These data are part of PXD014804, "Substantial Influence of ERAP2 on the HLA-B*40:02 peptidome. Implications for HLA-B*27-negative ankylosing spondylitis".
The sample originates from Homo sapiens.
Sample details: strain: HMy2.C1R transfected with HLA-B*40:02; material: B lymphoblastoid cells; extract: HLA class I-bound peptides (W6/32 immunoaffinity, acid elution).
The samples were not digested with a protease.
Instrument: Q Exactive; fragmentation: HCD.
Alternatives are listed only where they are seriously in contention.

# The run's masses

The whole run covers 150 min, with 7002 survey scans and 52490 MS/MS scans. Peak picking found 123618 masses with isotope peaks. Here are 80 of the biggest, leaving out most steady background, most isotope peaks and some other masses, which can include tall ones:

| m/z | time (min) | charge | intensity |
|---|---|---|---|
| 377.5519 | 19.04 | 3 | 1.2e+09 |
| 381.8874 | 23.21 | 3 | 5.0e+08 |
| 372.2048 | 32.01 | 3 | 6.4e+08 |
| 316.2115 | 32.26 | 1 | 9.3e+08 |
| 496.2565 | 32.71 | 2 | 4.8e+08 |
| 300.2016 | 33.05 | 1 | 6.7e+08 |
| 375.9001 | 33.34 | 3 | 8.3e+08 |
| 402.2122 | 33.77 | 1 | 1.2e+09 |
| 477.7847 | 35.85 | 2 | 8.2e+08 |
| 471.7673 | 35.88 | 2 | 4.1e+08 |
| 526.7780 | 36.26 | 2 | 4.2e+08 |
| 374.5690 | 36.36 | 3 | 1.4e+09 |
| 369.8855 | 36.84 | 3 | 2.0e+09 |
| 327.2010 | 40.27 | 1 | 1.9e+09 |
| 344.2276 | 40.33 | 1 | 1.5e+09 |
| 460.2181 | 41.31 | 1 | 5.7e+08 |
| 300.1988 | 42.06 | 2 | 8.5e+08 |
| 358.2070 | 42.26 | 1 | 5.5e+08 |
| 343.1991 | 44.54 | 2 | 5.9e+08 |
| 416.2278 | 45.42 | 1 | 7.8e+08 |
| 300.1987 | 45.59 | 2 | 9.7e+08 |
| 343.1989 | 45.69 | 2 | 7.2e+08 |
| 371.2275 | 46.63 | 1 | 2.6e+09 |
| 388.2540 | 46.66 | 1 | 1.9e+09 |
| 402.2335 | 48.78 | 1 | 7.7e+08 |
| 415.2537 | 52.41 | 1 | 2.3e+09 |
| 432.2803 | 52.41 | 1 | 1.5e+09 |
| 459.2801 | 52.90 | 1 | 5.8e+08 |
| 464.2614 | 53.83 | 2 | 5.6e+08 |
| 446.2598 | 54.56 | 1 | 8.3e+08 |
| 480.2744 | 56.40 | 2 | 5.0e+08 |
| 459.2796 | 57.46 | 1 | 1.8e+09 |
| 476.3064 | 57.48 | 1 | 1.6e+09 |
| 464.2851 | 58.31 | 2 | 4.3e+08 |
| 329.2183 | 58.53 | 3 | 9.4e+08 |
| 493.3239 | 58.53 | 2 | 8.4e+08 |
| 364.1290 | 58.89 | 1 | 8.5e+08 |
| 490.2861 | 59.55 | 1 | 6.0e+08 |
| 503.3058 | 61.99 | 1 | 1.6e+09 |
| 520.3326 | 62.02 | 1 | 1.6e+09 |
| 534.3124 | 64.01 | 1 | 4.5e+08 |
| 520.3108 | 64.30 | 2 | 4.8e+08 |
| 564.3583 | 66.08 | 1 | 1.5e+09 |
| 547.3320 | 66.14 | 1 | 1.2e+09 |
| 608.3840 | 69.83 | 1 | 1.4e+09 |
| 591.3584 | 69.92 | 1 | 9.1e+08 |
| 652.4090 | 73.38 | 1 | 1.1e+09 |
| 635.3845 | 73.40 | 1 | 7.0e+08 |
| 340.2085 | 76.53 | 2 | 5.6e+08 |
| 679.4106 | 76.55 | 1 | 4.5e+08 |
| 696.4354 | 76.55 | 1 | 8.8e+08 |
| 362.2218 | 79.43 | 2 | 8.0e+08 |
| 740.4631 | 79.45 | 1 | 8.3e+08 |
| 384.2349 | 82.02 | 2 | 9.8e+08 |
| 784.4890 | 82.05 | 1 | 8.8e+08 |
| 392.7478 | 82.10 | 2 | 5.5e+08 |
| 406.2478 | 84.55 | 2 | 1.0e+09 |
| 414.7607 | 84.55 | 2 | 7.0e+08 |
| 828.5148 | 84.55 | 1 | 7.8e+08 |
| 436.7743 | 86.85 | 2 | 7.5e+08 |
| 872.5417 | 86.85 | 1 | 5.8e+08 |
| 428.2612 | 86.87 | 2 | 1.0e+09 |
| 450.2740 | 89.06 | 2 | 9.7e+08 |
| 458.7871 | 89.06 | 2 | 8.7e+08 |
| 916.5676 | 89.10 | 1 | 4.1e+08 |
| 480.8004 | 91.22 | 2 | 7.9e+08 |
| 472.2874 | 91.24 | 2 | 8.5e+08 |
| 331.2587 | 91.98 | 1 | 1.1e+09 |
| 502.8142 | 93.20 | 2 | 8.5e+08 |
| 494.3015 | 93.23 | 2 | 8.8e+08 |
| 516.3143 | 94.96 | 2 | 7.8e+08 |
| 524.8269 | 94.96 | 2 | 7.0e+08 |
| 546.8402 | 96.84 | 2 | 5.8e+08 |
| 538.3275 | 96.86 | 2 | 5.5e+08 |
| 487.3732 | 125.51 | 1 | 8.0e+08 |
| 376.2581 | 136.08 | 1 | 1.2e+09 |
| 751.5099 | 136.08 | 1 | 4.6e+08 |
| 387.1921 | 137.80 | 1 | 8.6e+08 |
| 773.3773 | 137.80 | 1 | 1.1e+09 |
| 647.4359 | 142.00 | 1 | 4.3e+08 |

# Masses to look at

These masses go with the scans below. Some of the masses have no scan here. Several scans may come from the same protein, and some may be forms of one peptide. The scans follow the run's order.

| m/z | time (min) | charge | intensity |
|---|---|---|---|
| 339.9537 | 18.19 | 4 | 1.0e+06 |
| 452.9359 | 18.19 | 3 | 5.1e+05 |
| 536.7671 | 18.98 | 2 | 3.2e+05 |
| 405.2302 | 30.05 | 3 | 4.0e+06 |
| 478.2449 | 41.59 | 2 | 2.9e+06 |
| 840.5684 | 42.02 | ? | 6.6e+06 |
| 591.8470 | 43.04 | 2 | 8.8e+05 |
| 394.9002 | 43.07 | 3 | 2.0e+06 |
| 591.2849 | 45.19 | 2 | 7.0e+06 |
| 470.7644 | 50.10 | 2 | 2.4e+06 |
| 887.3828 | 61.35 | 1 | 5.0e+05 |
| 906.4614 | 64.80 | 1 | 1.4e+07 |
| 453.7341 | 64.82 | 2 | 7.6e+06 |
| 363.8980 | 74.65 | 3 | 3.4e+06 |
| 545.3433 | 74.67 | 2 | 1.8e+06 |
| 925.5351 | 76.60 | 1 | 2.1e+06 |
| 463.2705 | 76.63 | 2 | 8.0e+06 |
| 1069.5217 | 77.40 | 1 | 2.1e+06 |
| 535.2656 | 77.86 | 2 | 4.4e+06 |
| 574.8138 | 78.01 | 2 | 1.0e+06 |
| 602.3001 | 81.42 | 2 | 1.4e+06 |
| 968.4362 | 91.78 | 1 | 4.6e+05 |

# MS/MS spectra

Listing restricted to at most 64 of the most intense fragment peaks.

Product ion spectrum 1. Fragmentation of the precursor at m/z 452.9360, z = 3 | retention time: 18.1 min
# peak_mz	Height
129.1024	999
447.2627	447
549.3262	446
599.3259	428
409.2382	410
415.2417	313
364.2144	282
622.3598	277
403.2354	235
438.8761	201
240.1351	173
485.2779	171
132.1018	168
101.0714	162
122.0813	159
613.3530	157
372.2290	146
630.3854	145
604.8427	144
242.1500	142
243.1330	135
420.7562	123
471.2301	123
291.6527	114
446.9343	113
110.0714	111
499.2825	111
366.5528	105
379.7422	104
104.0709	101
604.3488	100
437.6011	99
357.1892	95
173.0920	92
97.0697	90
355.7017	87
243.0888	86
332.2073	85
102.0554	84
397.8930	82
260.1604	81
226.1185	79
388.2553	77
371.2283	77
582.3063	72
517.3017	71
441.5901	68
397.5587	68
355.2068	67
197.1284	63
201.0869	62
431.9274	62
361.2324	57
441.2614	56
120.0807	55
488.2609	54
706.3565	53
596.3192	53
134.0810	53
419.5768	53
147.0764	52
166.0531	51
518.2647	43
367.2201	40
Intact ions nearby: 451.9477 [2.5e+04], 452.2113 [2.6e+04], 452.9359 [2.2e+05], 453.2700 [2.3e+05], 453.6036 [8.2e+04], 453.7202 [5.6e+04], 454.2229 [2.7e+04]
Explained peaks:
- y1 +L, 132.1018
- y2 +Q, 260.1604
- y3 +K, 388.2553
- y4 +E, 517.3017
- y5 +I, 630.3854
- y6^2+ +K, 379.7422
- b3 +REA, 357.1892
- b4 +N, 471.2301
- b5 +K, 599.3259
- b6^2+ +K, 364.2144
- b7^2+ +I, 420.7562
- b8^2+ +E, 485.2779
- b9^2+ +K, 549.3262
- b10^2+ +Q, 613.3530
- y2-H2O, 242.1500
- y2-NH3, 243.1330
- y3-NH3, 371.2283
- y4-H2O, 499.2825
- b5-NH3^2+, 291.6527
- b6-H2O^2+, 355.2068
- b6-NH3^2+, 355.7017
- b10-H2O^2+, 604.3488
- b10-NH3^2+, 604.8427
- precursor-H2O^3+, 446.9343
- precursor-NH3^3+, 447.2627
- internal EA-CO, 173.0920
- internal EA, 201.0869
- imm(Q), 101.0714
- imm(E), 102.0554
Candidate: REANKKIEKQL
Conf.: 99%
From: Guanine nucleotide-binding protein G(s) subunit alpha isoforms short (GNAS, P63092) (or a close relative)

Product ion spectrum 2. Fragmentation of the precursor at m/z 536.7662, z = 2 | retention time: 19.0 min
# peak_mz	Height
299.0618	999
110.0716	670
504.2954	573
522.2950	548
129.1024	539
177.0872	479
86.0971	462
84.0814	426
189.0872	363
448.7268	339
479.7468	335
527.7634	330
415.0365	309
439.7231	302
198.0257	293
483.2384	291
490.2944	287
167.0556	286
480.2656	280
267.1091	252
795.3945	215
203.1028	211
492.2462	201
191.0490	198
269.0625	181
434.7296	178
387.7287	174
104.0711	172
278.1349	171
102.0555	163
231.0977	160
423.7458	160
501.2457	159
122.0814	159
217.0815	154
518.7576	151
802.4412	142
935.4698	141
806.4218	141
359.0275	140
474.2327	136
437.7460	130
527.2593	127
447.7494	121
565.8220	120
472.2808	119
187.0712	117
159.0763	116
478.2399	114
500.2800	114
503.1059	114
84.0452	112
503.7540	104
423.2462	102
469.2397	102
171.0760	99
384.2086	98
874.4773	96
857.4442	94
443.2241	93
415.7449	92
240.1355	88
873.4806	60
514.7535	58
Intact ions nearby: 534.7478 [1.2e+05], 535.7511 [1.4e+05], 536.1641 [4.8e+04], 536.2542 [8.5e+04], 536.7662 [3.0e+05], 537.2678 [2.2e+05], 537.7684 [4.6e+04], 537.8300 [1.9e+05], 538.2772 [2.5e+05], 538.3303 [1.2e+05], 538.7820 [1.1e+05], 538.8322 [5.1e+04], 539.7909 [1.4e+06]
Explained peaks:
- y2 +SA, 177.0872
- y3 +T, 278.1349
- y8, 806.4218
- y9 +E, 935.4698
- b2 +HE, 267.1091
- b7, 795.3945
- b8^2+ +T, 448.7268
- b9^2+ +S, 492.2462
- y2-H2O, 159.0763
- b4-H2O, 478.2399
- b8-H2O^2+, 439.7231
- b9-H2O^2+, 483.2384
- precursor-H2O^2+, 527.7634
- internal EKTL, 472.2808
- imm(E-H2O), 84.0452
- imm(K-NH3), 84.0814
- imm(L/I), 86.0971
- imm(E), 102.0555
- imm(H), 110.0716
Candidate: HEKTLGETSA
Conf.: 98%
From: Telomere-associated protein RIF1 (RIF1, Q5UIP0)

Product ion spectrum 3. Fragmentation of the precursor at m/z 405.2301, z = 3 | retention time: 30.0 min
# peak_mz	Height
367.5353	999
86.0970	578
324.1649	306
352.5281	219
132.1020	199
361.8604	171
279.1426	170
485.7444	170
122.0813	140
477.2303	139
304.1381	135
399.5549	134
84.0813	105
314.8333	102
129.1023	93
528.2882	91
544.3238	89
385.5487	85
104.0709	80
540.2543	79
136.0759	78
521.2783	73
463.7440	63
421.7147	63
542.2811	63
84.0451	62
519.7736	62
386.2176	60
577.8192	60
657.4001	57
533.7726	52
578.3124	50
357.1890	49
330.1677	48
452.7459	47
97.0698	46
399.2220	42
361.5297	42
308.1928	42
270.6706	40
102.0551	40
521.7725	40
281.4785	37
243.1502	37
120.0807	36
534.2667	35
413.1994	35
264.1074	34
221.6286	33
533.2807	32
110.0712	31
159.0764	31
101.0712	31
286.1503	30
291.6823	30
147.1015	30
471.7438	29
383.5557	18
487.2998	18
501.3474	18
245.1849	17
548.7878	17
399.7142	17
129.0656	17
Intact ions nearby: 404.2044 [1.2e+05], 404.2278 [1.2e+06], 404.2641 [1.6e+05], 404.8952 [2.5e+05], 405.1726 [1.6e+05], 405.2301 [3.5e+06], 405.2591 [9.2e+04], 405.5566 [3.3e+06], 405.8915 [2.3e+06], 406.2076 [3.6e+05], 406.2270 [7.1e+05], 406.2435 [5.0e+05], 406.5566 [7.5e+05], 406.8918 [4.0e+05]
Explained peaks:
- y1 +L, 132.1020
- y4 +AQR, 487.2998
- y5 +G, 544.3238
- y6 +L, 657.4001
- b2 +RE, 286.1503
- b3^2+ +R, 221.6286
- b4^2+ +D, 279.1426
- b7^2+ +LGA, 399.7142
- b8^2+ +Q, 463.7440
- b4-NH3, 540.2543
- b9-NH3^2+, 533.2807
- precursor-H2O^3+, 399.2220
- precursor-NH3^3+, 399.5549
- imm(E-H2O), 84.0451
- imm(L/I), 86.0970
- imm(Q), 101.0712
- imm(E), 102.0551
Candidate: RERDLGAQRL
Conf.: 99%
From: Coiled-coil domain-containing protein 88B (CCDC88B, A6NC98)

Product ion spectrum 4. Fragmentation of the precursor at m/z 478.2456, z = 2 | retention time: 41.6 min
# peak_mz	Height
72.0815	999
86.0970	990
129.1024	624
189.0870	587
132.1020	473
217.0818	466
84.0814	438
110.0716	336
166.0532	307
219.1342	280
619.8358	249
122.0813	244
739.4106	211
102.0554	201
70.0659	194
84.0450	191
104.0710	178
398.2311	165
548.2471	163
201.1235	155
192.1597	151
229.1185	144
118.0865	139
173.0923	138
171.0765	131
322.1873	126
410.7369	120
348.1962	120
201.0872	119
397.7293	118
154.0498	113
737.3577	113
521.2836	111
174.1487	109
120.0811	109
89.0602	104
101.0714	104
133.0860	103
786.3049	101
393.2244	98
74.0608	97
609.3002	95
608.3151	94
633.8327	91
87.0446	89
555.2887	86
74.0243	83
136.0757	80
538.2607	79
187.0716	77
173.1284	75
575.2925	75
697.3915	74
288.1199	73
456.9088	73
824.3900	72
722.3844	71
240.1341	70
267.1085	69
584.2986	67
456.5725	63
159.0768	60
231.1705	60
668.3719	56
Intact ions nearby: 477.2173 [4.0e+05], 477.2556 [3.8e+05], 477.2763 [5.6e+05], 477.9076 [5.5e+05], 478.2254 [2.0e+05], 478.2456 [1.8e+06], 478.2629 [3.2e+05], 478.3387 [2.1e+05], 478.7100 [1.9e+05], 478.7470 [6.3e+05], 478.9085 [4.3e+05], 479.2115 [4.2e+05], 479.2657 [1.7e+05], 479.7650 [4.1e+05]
Explained peaks:
- y1 +L, 132.1020
- y2 +S, 219.1342
- y5 +HAQ, 555.2887
- y6 +L, 668.3719
- y7 +A, 739.4106
- b2 +SE, 217.0818
- b3 +A, 288.1199
- b5 +LH, 538.2607
- b6 +A, 609.3002
- b7 +Q, 737.3577
- b8 +S, 824.3900
- y2-H2O, 201.1235
- y7-NH3, 722.3844
- a2, 189.0870
- internal ALH, 322.1873
- internal ALHA, 393.2244
- imm(E-H2O), 84.0450
- imm(L/I), 86.0970
- imm(Q), 101.0714
- imm(E), 102.0554
- imm(H), 110.0716
Candidate: SEALHAQSL
Conf.: 99%
From: Centrosomal protein of 78 kDa (CEP78, Q5JTW2)

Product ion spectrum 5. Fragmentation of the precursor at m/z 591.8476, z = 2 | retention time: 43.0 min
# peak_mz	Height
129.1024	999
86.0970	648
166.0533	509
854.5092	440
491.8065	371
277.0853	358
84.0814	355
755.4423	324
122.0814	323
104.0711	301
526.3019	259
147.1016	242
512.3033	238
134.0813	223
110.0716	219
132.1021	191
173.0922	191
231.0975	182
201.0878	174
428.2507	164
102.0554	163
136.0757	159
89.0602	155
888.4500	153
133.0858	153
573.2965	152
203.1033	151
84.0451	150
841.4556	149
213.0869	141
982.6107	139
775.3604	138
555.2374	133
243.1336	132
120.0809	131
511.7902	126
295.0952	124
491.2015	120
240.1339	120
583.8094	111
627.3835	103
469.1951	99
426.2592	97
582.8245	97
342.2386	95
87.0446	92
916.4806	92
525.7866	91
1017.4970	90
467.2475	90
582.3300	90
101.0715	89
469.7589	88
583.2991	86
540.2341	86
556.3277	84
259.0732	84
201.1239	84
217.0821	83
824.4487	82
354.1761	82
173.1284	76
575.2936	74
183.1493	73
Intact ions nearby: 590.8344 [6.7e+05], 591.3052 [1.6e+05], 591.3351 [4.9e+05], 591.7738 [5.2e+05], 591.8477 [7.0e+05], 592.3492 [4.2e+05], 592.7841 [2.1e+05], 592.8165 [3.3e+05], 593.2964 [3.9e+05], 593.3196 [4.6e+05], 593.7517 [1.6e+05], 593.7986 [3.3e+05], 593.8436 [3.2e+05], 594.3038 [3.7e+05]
Explained peaks:
- y1 +L, 132.1021
- y3 +PL, 342.2386
- y5 +RE, 627.3835
- y6 +Q, 755.4423
- y7 +V, 854.5092
- y8 +K, 982.6107
- y8^2+, 491.8065
- y9^2+ +E, 556.3277
- b2 +AE, 201.0878
- b4 +KV, 428.2507
- b7 +QRE, 841.4556
- b8^2+ +P, 469.7589
- b9^2+ +L, 526.3019
- a2, 173.0922
- imm(E-H2O), 84.0451
- imm(K-NH3), 84.0814
- imm(L/I), 86.0970
- imm(Q), 101.0715
- imm(E), 102.0554
Candidate: AEKVQREPLL
Conf.: 99%
From: 26S proteasome non-ATPase regulatory subunit 2 (PSMD2, Q13200)

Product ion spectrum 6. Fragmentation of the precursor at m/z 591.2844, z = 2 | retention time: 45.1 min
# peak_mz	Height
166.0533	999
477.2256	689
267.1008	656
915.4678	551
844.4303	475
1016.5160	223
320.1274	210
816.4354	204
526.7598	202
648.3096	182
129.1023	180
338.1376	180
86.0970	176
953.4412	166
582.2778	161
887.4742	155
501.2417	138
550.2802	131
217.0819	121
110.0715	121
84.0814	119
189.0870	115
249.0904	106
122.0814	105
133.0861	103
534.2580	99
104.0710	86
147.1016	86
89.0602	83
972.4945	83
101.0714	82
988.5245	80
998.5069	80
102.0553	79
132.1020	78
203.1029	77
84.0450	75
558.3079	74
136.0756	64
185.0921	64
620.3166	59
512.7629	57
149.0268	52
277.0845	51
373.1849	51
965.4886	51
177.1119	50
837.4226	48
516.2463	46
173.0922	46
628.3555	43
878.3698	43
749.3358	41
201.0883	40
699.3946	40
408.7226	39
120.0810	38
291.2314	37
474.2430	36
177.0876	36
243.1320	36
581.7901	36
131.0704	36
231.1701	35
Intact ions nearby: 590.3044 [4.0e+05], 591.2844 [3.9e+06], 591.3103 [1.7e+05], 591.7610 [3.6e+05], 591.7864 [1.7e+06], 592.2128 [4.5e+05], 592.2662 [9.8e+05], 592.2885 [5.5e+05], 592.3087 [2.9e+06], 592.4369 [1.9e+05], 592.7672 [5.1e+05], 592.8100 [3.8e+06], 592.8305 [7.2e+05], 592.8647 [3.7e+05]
Explained peaks:
- y1 +M[+15.9949], 166.0533
- y2 +T, 267.1008
- y3 +A, 338.1376
- y5 +PV, 534.2580
- y7 +RF, 837.4226
- y8 +Q, 965.4886
- b2 +SE, 217.0819
- b4 +QR, 501.2417
- b5 +F, 648.3096
- b6^2+ +P, 373.1849
- b7 +V, 844.4303
- b8 +A, 915.4678
- b9 +T, 1016.5160
- y2-CH4SO, 203.1029
- y2-H2O, 249.0904
- y3-H2O, 320.1274
- y5-H2O, 516.2463
- y8-H2O^2+, 474.2430
- b9-H2O, 998.5069
- a2, 189.0870
- a5, 620.3166
- a7, 816.4354
- a8, 887.4742
- a9, 988.5245
- precursor-H2O^2+, 582.2778
- internal AT, 173.0922
- imm(E-H2O), 84.0450
- imm(Q), 101.0714
- imm(E), 102.0553
- imm(F), 120.0810
Candidate: SEQRFPVATM[+15.9949]
Conf.: 99%
From: Telomere-associated protein RIF1 (RIF1, Q5UIP0)

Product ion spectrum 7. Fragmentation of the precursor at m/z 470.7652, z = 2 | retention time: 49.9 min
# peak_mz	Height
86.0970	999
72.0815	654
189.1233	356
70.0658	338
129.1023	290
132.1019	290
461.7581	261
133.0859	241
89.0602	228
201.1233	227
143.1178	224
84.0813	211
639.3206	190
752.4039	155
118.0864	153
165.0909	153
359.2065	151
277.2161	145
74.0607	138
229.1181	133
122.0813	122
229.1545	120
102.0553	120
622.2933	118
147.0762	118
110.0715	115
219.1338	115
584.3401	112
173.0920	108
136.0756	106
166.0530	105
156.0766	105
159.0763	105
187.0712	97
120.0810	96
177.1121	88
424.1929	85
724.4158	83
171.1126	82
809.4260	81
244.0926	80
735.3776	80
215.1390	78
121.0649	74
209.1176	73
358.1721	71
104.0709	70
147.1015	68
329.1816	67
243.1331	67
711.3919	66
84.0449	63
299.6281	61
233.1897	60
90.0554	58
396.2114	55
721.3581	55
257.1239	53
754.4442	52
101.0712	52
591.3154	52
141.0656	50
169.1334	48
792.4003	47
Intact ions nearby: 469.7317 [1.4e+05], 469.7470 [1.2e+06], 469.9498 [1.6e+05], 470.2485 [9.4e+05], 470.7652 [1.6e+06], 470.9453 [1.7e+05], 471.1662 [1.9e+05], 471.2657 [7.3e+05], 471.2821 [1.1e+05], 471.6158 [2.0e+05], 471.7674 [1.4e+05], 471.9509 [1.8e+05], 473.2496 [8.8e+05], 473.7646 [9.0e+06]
Explained peaks:
- y1 +L, 132.1019
- y2 +G, 189.1233
- b6, 639.3206
- b7 +I, 752.4039
- b8 +G, 809.4260
- y2-H2O, 171.1126
- b6-NH3, 622.2933
- b7-NH3, 735.3776
- b8-NH3, 792.4003
- b8-H2O^2+, 396.2114
- a1, 101.0712
- precursor-H2O^2+, 461.7581
- imm(P), 70.0658
- imm(E-H2O), 84.0449
- imm(L/I), 86.0970
- imm(E), 102.0553
Candidate: QERPGAIGL
Conf.: 90%
From: Serine/threonine-protein phosphatase 6 regulatory ankyrin repeat subunit C (ANKRD52, Q8NB46)

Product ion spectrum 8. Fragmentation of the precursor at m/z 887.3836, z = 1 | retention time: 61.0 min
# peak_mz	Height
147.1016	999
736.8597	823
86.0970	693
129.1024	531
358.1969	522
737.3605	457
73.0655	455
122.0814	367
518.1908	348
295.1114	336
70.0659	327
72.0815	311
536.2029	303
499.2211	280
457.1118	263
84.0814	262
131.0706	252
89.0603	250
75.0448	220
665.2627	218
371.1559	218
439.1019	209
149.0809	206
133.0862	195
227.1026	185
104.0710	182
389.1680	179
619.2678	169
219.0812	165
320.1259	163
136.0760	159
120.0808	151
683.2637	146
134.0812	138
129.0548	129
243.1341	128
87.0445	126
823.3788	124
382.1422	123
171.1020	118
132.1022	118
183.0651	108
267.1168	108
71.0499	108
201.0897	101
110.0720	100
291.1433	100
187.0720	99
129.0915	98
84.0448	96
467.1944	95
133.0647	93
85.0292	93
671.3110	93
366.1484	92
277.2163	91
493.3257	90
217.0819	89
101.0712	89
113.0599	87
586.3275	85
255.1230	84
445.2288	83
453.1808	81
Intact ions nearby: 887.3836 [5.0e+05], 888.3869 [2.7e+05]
Explained peaks:
- y4, 499.2211
- y6 +TA, 671.3110
- b2 +SE, 217.0819
- b4 +TA, 389.1680
- b5 +M[+15.9949], 536.2029
- b6 +F, 683.2637
- b4-H2O, 371.1559
- b5-H2O, 518.1908
- b6-H2O, 665.2627
- precursor-CH4SO, 823.3788
- imm(V), 72.0815
- imm(E-H2O), 84.0448
- imm(F), 120.0808
Candidate: SETAM[+15.9949]FSV
Conf.: 99%
From: Protein phosphatase 1G (PPM1G, O15355)

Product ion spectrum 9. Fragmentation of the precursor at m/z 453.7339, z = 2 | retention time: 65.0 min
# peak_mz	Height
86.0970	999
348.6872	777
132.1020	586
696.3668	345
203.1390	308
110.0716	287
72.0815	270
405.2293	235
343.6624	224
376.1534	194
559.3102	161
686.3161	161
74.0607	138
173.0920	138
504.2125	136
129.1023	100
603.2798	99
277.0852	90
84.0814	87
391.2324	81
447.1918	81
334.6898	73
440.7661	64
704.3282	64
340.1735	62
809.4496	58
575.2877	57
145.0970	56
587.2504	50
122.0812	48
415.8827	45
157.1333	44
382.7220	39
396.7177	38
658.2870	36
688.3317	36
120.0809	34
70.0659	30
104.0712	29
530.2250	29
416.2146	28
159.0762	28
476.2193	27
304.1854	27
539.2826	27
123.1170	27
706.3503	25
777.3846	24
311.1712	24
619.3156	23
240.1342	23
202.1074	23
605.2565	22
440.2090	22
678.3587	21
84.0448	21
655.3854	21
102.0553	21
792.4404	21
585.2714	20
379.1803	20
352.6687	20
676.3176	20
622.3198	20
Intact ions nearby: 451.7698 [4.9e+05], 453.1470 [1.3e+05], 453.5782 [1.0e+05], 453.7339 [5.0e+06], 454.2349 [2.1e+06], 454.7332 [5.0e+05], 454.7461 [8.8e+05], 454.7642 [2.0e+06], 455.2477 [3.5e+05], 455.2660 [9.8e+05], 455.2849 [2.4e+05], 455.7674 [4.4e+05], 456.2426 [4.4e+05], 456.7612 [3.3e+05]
Explained peaks:
- y1 +L, 132.1020
- y2 +A, 203.1390
- y3 +T, 304.1854
- b2 +M[+15.9949]E, 277.0852
- b3 +V, 376.1534
- b4 +A, 447.1918
- b5 +G, 504.2125
- b6 +V, 603.2798
- b7 +T, 704.3282
- b6-CH4SO, 539.2826
- b6-H2O, 585.2714
- b7-H2O, 686.3161
- a5, 476.2193
- a6, 575.2877
- internal TA-CO, 145.0970
- internal TA, 173.0920
- imm(V), 72.0815
- imm(T), 74.0607
- imm(E-H2O), 84.0448
- imm(L/I), 86.0970
- imm(E), 102.0553
Candidate: M[+15.9949]EVAGVTAL
Conf.: 99%
From: 26S proteasome non-ATPase regulatory subunit 2 (PSMD2, Q13200)

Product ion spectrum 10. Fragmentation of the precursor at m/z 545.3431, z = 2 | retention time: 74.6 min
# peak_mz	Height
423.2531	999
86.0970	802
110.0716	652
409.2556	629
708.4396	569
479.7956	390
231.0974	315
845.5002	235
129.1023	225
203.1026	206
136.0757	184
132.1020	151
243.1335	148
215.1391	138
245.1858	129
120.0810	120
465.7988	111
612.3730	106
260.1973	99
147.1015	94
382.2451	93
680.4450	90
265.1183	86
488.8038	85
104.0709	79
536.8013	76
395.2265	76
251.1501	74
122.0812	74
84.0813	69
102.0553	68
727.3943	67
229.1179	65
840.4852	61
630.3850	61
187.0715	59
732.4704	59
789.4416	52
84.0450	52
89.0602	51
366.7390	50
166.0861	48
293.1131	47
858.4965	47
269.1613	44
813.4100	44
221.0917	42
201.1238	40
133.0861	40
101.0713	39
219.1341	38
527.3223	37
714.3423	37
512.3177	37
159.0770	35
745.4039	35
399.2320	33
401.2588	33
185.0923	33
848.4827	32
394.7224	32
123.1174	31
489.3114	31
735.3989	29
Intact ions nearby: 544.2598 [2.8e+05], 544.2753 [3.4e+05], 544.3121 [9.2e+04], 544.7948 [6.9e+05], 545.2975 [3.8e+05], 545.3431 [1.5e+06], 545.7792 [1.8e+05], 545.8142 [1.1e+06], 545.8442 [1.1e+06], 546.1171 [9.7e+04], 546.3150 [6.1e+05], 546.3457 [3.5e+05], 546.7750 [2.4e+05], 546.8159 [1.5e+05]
Explained peaks:
- y1 +L, 132.1020
- y2 +L, 245.1858
- y3 +H, 382.2451
- y8^2+, 488.8038
- b2 +LE, 243.1335
- b3 +R, 399.2320
- b4 +L, 512.3177
- b6 +PV, 708.4396
- b7 +H, 845.5002
- b7^2+, 423.2531
- b8^2+ +L, 479.7956
- a2, 215.1391
- a6, 680.4450
- internal HL, 251.1501
- imm(E-H2O), 84.0450
- imm(L/I), 86.0970
- imm(E), 102.0553
- imm(H), 110.0716
Candidate: LERLPVHLL
Conf.: 99%
From: T-cell activation Rho GTPase-activating protein (TAGAP, Q8N103)

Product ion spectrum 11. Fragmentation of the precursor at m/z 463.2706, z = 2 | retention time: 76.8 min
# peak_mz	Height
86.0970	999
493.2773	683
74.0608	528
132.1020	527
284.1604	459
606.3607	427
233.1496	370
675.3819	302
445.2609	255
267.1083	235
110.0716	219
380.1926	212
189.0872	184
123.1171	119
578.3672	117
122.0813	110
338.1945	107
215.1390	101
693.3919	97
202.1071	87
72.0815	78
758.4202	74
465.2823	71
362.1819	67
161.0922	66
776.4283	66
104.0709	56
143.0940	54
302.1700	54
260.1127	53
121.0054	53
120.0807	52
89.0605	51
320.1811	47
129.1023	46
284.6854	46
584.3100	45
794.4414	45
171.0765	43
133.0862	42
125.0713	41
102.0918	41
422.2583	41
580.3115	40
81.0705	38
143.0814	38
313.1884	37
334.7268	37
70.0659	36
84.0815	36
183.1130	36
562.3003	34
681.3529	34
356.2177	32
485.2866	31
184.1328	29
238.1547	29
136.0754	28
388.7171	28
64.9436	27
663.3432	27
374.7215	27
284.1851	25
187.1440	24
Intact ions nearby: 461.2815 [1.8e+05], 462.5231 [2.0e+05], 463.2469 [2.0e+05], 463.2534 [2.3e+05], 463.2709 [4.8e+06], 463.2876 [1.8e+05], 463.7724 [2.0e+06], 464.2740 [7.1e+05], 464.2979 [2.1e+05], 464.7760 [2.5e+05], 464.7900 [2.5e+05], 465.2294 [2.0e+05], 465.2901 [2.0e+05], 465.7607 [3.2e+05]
Explained peaks:
- y1 +L, 132.1020
- y2 +T, 233.1496
- y3 +S, 320.1811
- b2 +HE, 267.1083
- b3 +L, 380.1926
- b4 +L, 493.2773
- b5 +I, 606.3607
- b6 +S, 693.3919
- b7 +T, 794.4414
- y2-H2O, 215.1390
- y3-H2O, 302.1700
- b3-H2O, 362.1819
- b6-H2O, 675.3819
- b6-H2O^2+, 338.1945
- b7-H2O, 776.4283
- b7-H2O^2+, 388.7171
- a4, 465.2823
- a5, 578.3672
- internal ST-CO, 161.0922
- internal ST-H2O, 171.0765
- internal ST, 189.0872
- internal ELL, 356.2177
- imm(T), 74.0608
- imm(L/I), 86.0970
- imm(H), 110.0716
Candidate: HELLISTL
Conf.: 99%
From: Serine/threonine-protein phosphatase 6 regulatory ankyrin repeat subunit C (ANKRD52, Q8NB46)

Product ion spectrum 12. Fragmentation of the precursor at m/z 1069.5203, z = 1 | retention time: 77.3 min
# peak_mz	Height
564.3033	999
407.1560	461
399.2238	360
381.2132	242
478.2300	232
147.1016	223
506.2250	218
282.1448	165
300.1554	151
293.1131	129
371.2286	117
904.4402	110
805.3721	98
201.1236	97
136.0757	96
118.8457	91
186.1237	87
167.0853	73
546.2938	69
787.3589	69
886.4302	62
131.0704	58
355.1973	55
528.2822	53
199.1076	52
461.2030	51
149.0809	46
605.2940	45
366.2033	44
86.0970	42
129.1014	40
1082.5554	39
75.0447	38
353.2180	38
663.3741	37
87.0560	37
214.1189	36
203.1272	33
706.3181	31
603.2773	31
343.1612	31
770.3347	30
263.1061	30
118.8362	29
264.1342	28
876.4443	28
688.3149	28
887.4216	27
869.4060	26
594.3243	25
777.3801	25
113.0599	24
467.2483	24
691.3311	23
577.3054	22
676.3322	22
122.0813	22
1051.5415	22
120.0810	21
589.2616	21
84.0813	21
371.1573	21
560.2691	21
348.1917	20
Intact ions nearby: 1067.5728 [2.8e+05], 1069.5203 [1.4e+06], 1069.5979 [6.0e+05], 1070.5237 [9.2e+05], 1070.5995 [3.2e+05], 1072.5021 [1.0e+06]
Explained peaks:
- y3 +TVF, 366.2033
- y4 +T, 467.2483
- y5 +P, 564.3033
- y6 +V, 663.3741
- b2 +YE, 293.1131
- b3 +N, 407.1560
- b4 +V, 506.2250
- b5 +P, 603.2773
- b7 +TT, 805.3721
- b8 +V, 904.4402
- y3-H2O, 348.1917
- y5-H2O, 546.2938
- b7-H2O, 787.3589
- b8-H2O, 886.4302
- b8-NH3, 887.4216
- a4, 478.2300
- a7, 777.3801
- a8, 876.4443
- internal NV-CO, 186.1237
- internal PT, 199.1076
- internal TV, 201.1236
- internal NV, 214.1189
- internal PTT-H2O, 282.1448
- internal PTT, 300.1554
- internal ENV, 343.1612
- internal VPTT, 399.2238
- imm(N), 87.0560
- imm(F), 120.0810
- imm(Y), 136.0757
Candidate: YENVPTTVF
Conf.: 99%
From: Thioredoxin reductase 1, cytoplasmic (TXNRD1, Q16881)

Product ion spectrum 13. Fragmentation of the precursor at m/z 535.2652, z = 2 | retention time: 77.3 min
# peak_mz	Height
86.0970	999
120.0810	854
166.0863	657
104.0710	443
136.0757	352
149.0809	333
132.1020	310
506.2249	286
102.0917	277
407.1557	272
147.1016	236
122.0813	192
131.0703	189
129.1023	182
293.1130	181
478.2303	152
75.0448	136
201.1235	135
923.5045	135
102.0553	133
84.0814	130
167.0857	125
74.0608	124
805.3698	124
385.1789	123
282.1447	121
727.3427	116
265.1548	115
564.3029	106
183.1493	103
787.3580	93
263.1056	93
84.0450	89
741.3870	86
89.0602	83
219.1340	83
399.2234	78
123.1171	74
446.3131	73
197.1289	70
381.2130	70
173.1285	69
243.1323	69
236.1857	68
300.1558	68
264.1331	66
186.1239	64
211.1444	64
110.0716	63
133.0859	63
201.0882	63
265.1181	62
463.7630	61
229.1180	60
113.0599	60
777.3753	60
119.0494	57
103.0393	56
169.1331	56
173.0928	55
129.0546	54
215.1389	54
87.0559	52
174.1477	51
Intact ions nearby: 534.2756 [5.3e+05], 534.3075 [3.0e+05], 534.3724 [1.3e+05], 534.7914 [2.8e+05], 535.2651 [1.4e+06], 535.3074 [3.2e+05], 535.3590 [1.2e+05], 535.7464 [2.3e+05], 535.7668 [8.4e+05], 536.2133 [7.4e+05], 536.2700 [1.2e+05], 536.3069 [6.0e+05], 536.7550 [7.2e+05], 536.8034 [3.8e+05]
The same neutral mass as scan 12, at another charge and at about the same time. The peaks in common include that scan's b2, b3, b4, b7 and y5.
Explained peaks:
- y1 +F, 166.0863
- y2 +V, 265.1548
- y5 +PTT, 564.3029
- b2 +YE, 293.1130
- b3 +N, 407.1557
- b4 +V, 506.2249
- b7 +PTT, 805.3698
- b7-H2O, 787.3580
- a2, 265.1181
- a4, 478.2303
- a7, 777.3753
- internal PTT-H2O, 282.1447
- internal PTT, 300.1558
- internal VPTT, 399.2234
- imm(T), 74.0608
- imm(E-H2O), 84.0450
- imm(N), 87.0559
- imm(E), 102.0553
- imm(F), 120.0810
- imm(Y), 136.0757
Candidate: YENVPTTVF
Conf.: 98%
From: Thioredoxin reductase 1, cytoplasmic (TXNRD1, Q16881)

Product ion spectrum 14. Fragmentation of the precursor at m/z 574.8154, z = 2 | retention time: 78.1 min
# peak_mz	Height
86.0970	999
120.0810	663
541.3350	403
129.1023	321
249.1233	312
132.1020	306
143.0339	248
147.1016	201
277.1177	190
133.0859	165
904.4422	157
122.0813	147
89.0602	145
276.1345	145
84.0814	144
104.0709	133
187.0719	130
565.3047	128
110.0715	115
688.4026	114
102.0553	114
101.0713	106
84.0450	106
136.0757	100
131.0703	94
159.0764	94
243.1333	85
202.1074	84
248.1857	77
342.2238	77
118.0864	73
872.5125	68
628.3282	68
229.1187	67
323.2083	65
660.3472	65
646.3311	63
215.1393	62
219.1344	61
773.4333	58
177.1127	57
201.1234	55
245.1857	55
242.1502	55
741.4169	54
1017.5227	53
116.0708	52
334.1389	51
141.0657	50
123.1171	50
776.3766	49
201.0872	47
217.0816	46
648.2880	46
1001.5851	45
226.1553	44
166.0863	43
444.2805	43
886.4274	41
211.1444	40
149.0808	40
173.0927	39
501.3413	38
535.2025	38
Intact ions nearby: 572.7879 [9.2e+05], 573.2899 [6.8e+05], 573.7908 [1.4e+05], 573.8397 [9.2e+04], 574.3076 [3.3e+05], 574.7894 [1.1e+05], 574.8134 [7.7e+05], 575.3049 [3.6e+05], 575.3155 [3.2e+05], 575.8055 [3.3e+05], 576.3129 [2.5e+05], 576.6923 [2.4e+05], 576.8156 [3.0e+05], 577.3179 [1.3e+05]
Explained peaks:
- y1 +I, 132.1020
- y2 +I, 245.1857
- y4 +KQ, 501.3413
- y7 +EEL, 872.5125
- b2 +FE, 277.1177
- b4 +EE, 535.2025
- b5 +L, 648.2880
- b6 +K, 776.3766
- b7 +Q, 904.4422
- b8 +I, 1017.5227
- b7-H2O, 886.4274
- a2, 249.1233
- imm(E-H2O), 84.0450
- imm(K-NH3), 84.0814
- imm(L/I), 86.0970
- imm(Q), 101.0713
- imm(E), 102.0553
- imm(F), 120.0810
Candidate: FEEELKQII
Conf.: 95%
From: ATP-dependent RNA helicase DDX18 (DDX18, Q9NVP1)

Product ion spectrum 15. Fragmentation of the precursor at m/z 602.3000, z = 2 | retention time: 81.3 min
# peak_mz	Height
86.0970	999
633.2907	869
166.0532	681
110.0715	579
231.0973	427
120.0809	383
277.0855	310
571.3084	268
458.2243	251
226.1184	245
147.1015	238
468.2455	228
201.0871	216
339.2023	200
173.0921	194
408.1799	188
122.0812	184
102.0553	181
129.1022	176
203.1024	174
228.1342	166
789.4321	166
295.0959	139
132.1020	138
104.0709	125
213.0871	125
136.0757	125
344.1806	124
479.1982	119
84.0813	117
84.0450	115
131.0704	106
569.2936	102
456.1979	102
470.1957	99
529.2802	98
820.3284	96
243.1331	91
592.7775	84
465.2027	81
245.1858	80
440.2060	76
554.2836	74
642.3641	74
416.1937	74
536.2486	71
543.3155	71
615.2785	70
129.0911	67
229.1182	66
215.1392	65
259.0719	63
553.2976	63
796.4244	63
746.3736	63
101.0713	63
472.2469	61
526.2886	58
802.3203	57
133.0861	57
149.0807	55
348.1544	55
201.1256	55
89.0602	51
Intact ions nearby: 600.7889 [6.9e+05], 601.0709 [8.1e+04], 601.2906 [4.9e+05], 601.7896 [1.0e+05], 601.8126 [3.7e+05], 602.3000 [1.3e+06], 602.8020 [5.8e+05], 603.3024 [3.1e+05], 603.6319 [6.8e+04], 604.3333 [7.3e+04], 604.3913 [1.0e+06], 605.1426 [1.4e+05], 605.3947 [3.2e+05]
Explained peaks:
- y1 +M[+15.9949], 166.0532
- y2 +E, 295.0959
- y3 +L, 408.1799
- y5 +PQ, 633.2907
- y6 +L, 746.3736
- b2 +TE, 231.0973
- b3 +L, 344.1806
- b4 +N, 458.2243
- b5 +L, 571.3084
- b7 +PQ, 796.4244
- y2-H2O, 277.0855
- y5-CH4SO, 569.2936
- y5-H2O, 615.2785
- b2-H2O, 213.0871
- b5-H2O, 553.2976
- b5-NH3, 554.2836
- a2, 203.1024
- a5, 543.3155
- internal EL-CO, 215.1392
- internal PQ, 226.1184
- internal LN, 228.1342
- internal EL, 243.1331
- internal LPQ, 339.2023
- internal PQLE, 468.2455
- imm(E-H2O), 84.0450
- imm(L/I), 86.0970
- imm(Q), 101.0713
- imm(E), 102.0553
Candidate: TELNLPQLEM[+15.9949]
Conf.: 99%
From: Prefoldin subunit 5 (PFDN5, Q99471)

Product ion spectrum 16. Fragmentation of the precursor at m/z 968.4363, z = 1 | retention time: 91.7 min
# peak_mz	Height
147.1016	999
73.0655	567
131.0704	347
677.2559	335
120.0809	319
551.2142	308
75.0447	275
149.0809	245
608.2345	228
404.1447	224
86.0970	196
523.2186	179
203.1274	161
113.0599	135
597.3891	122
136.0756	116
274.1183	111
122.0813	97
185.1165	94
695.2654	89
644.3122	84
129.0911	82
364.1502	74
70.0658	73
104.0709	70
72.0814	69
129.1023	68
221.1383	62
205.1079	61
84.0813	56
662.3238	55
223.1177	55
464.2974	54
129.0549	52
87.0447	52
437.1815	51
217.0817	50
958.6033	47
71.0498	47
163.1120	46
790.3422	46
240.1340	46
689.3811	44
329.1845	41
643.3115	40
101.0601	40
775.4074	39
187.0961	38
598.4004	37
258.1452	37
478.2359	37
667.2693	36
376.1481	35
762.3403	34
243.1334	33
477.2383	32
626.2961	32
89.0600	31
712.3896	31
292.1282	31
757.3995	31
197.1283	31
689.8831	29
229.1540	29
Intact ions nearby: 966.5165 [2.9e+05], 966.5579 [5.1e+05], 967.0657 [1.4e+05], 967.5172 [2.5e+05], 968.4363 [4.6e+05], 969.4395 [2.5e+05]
Explained peaks:
- b3 +[-17.0265]-QEY, 404.1447
- b4 +F, 551.2142
- b5 +G, 608.2345
- b6 +S, 695.2654
- b6-H2O, 677.2559
- b7-H2O, 790.3422
- a3, 376.1481
- a4, 523.2186
- a6, 667.2693
- internal GSL-H2O, 240.1340
- internal GSL, 258.1452
- internal FGS-H2O, 274.1183
- internal FGS, 292.1282
- internal GSLA, 329.1845
- imm(L/I), 86.0970
- imm(F), 120.0809
- imm(Y), 136.0756
Candidate: [-17.0265]-QEYFGSLAA
Conf.: 98%
From: Inosine triphosphate pyrophosphatase (ITPA, Q9BY32)

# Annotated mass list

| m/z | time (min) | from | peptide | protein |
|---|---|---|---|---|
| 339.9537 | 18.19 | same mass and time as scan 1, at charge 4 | REANKKIEKQL | GNAS (or a close relative) |
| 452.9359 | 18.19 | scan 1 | REANKKIEKQL | GNAS (or a close relative) |
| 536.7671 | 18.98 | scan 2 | HEKTLGETSA | RIF1 |
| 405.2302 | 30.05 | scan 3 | RERDLGAQRL | CCDC88B |
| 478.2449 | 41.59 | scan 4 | SEALHAQSL | CEP78 |
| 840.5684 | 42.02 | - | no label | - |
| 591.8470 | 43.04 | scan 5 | AEKVQREPLL | PSMD2 |
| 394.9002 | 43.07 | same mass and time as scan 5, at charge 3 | AEKVQREPLL | PSMD2 |
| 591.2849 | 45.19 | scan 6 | SEQRFPVATM[+15.9949] | RIF1 |
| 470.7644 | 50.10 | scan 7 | QERPGAIGL | ANKRD52 |
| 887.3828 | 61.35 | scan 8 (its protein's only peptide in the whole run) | SETAM[+15.9949]FSV | PPM1G (rests on one peptide) |
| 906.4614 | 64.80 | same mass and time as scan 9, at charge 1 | M[+15.9949]EVAGVTAL | PSMD2 |
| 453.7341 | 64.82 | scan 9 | M[+15.9949]EVAGVTAL | PSMD2 |
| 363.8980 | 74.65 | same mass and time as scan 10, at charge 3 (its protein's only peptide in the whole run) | LERLPVHLL | TAGAP (rests on one peptide) |
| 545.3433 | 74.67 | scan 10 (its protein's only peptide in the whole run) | LERLPVHLL | TAGAP (rests on one peptide) |
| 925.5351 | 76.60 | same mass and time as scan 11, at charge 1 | HELLISTL | ANKRD52 |
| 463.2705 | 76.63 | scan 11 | HELLISTL | ANKRD52 |
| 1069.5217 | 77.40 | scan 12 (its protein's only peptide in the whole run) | YENVPTTVF | TXNRD1 (rests on one peptide) |
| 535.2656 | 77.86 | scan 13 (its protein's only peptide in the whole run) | YENVPTTVF | TXNRD1 (rests on one peptide) |
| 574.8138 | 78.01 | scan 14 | FEEELKQII | DDX18 |
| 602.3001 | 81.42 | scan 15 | TELNLPQLEM[+15.9949] | PFDN5 |
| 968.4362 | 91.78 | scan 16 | [-17.0265]-QEYFGSLAA | ITPA |

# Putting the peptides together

- Scans 2 and 6: 2 peptides of Telomere-associated protein RIF1 (RIF1, Q5UIP0). These scans cover residues 692-701 and 1486-1495 of its 2472 residues.
- Scans 5 and 9: 2 peptides of 26S proteasome non-ATPase regulatory subunit 2 (PSMD2, Q13200). These scans cover residues 176-185 and 512-520 of its 908 residues.
- Scans 7 and 11: 2 peptides of Serine/threonine-protein phosphatase 6 regulatory ankyrin repeat subunit C (ANKRD52, Q8NB46). These scans cover residues 351-358 and 1062-1070 of its 1076 residues.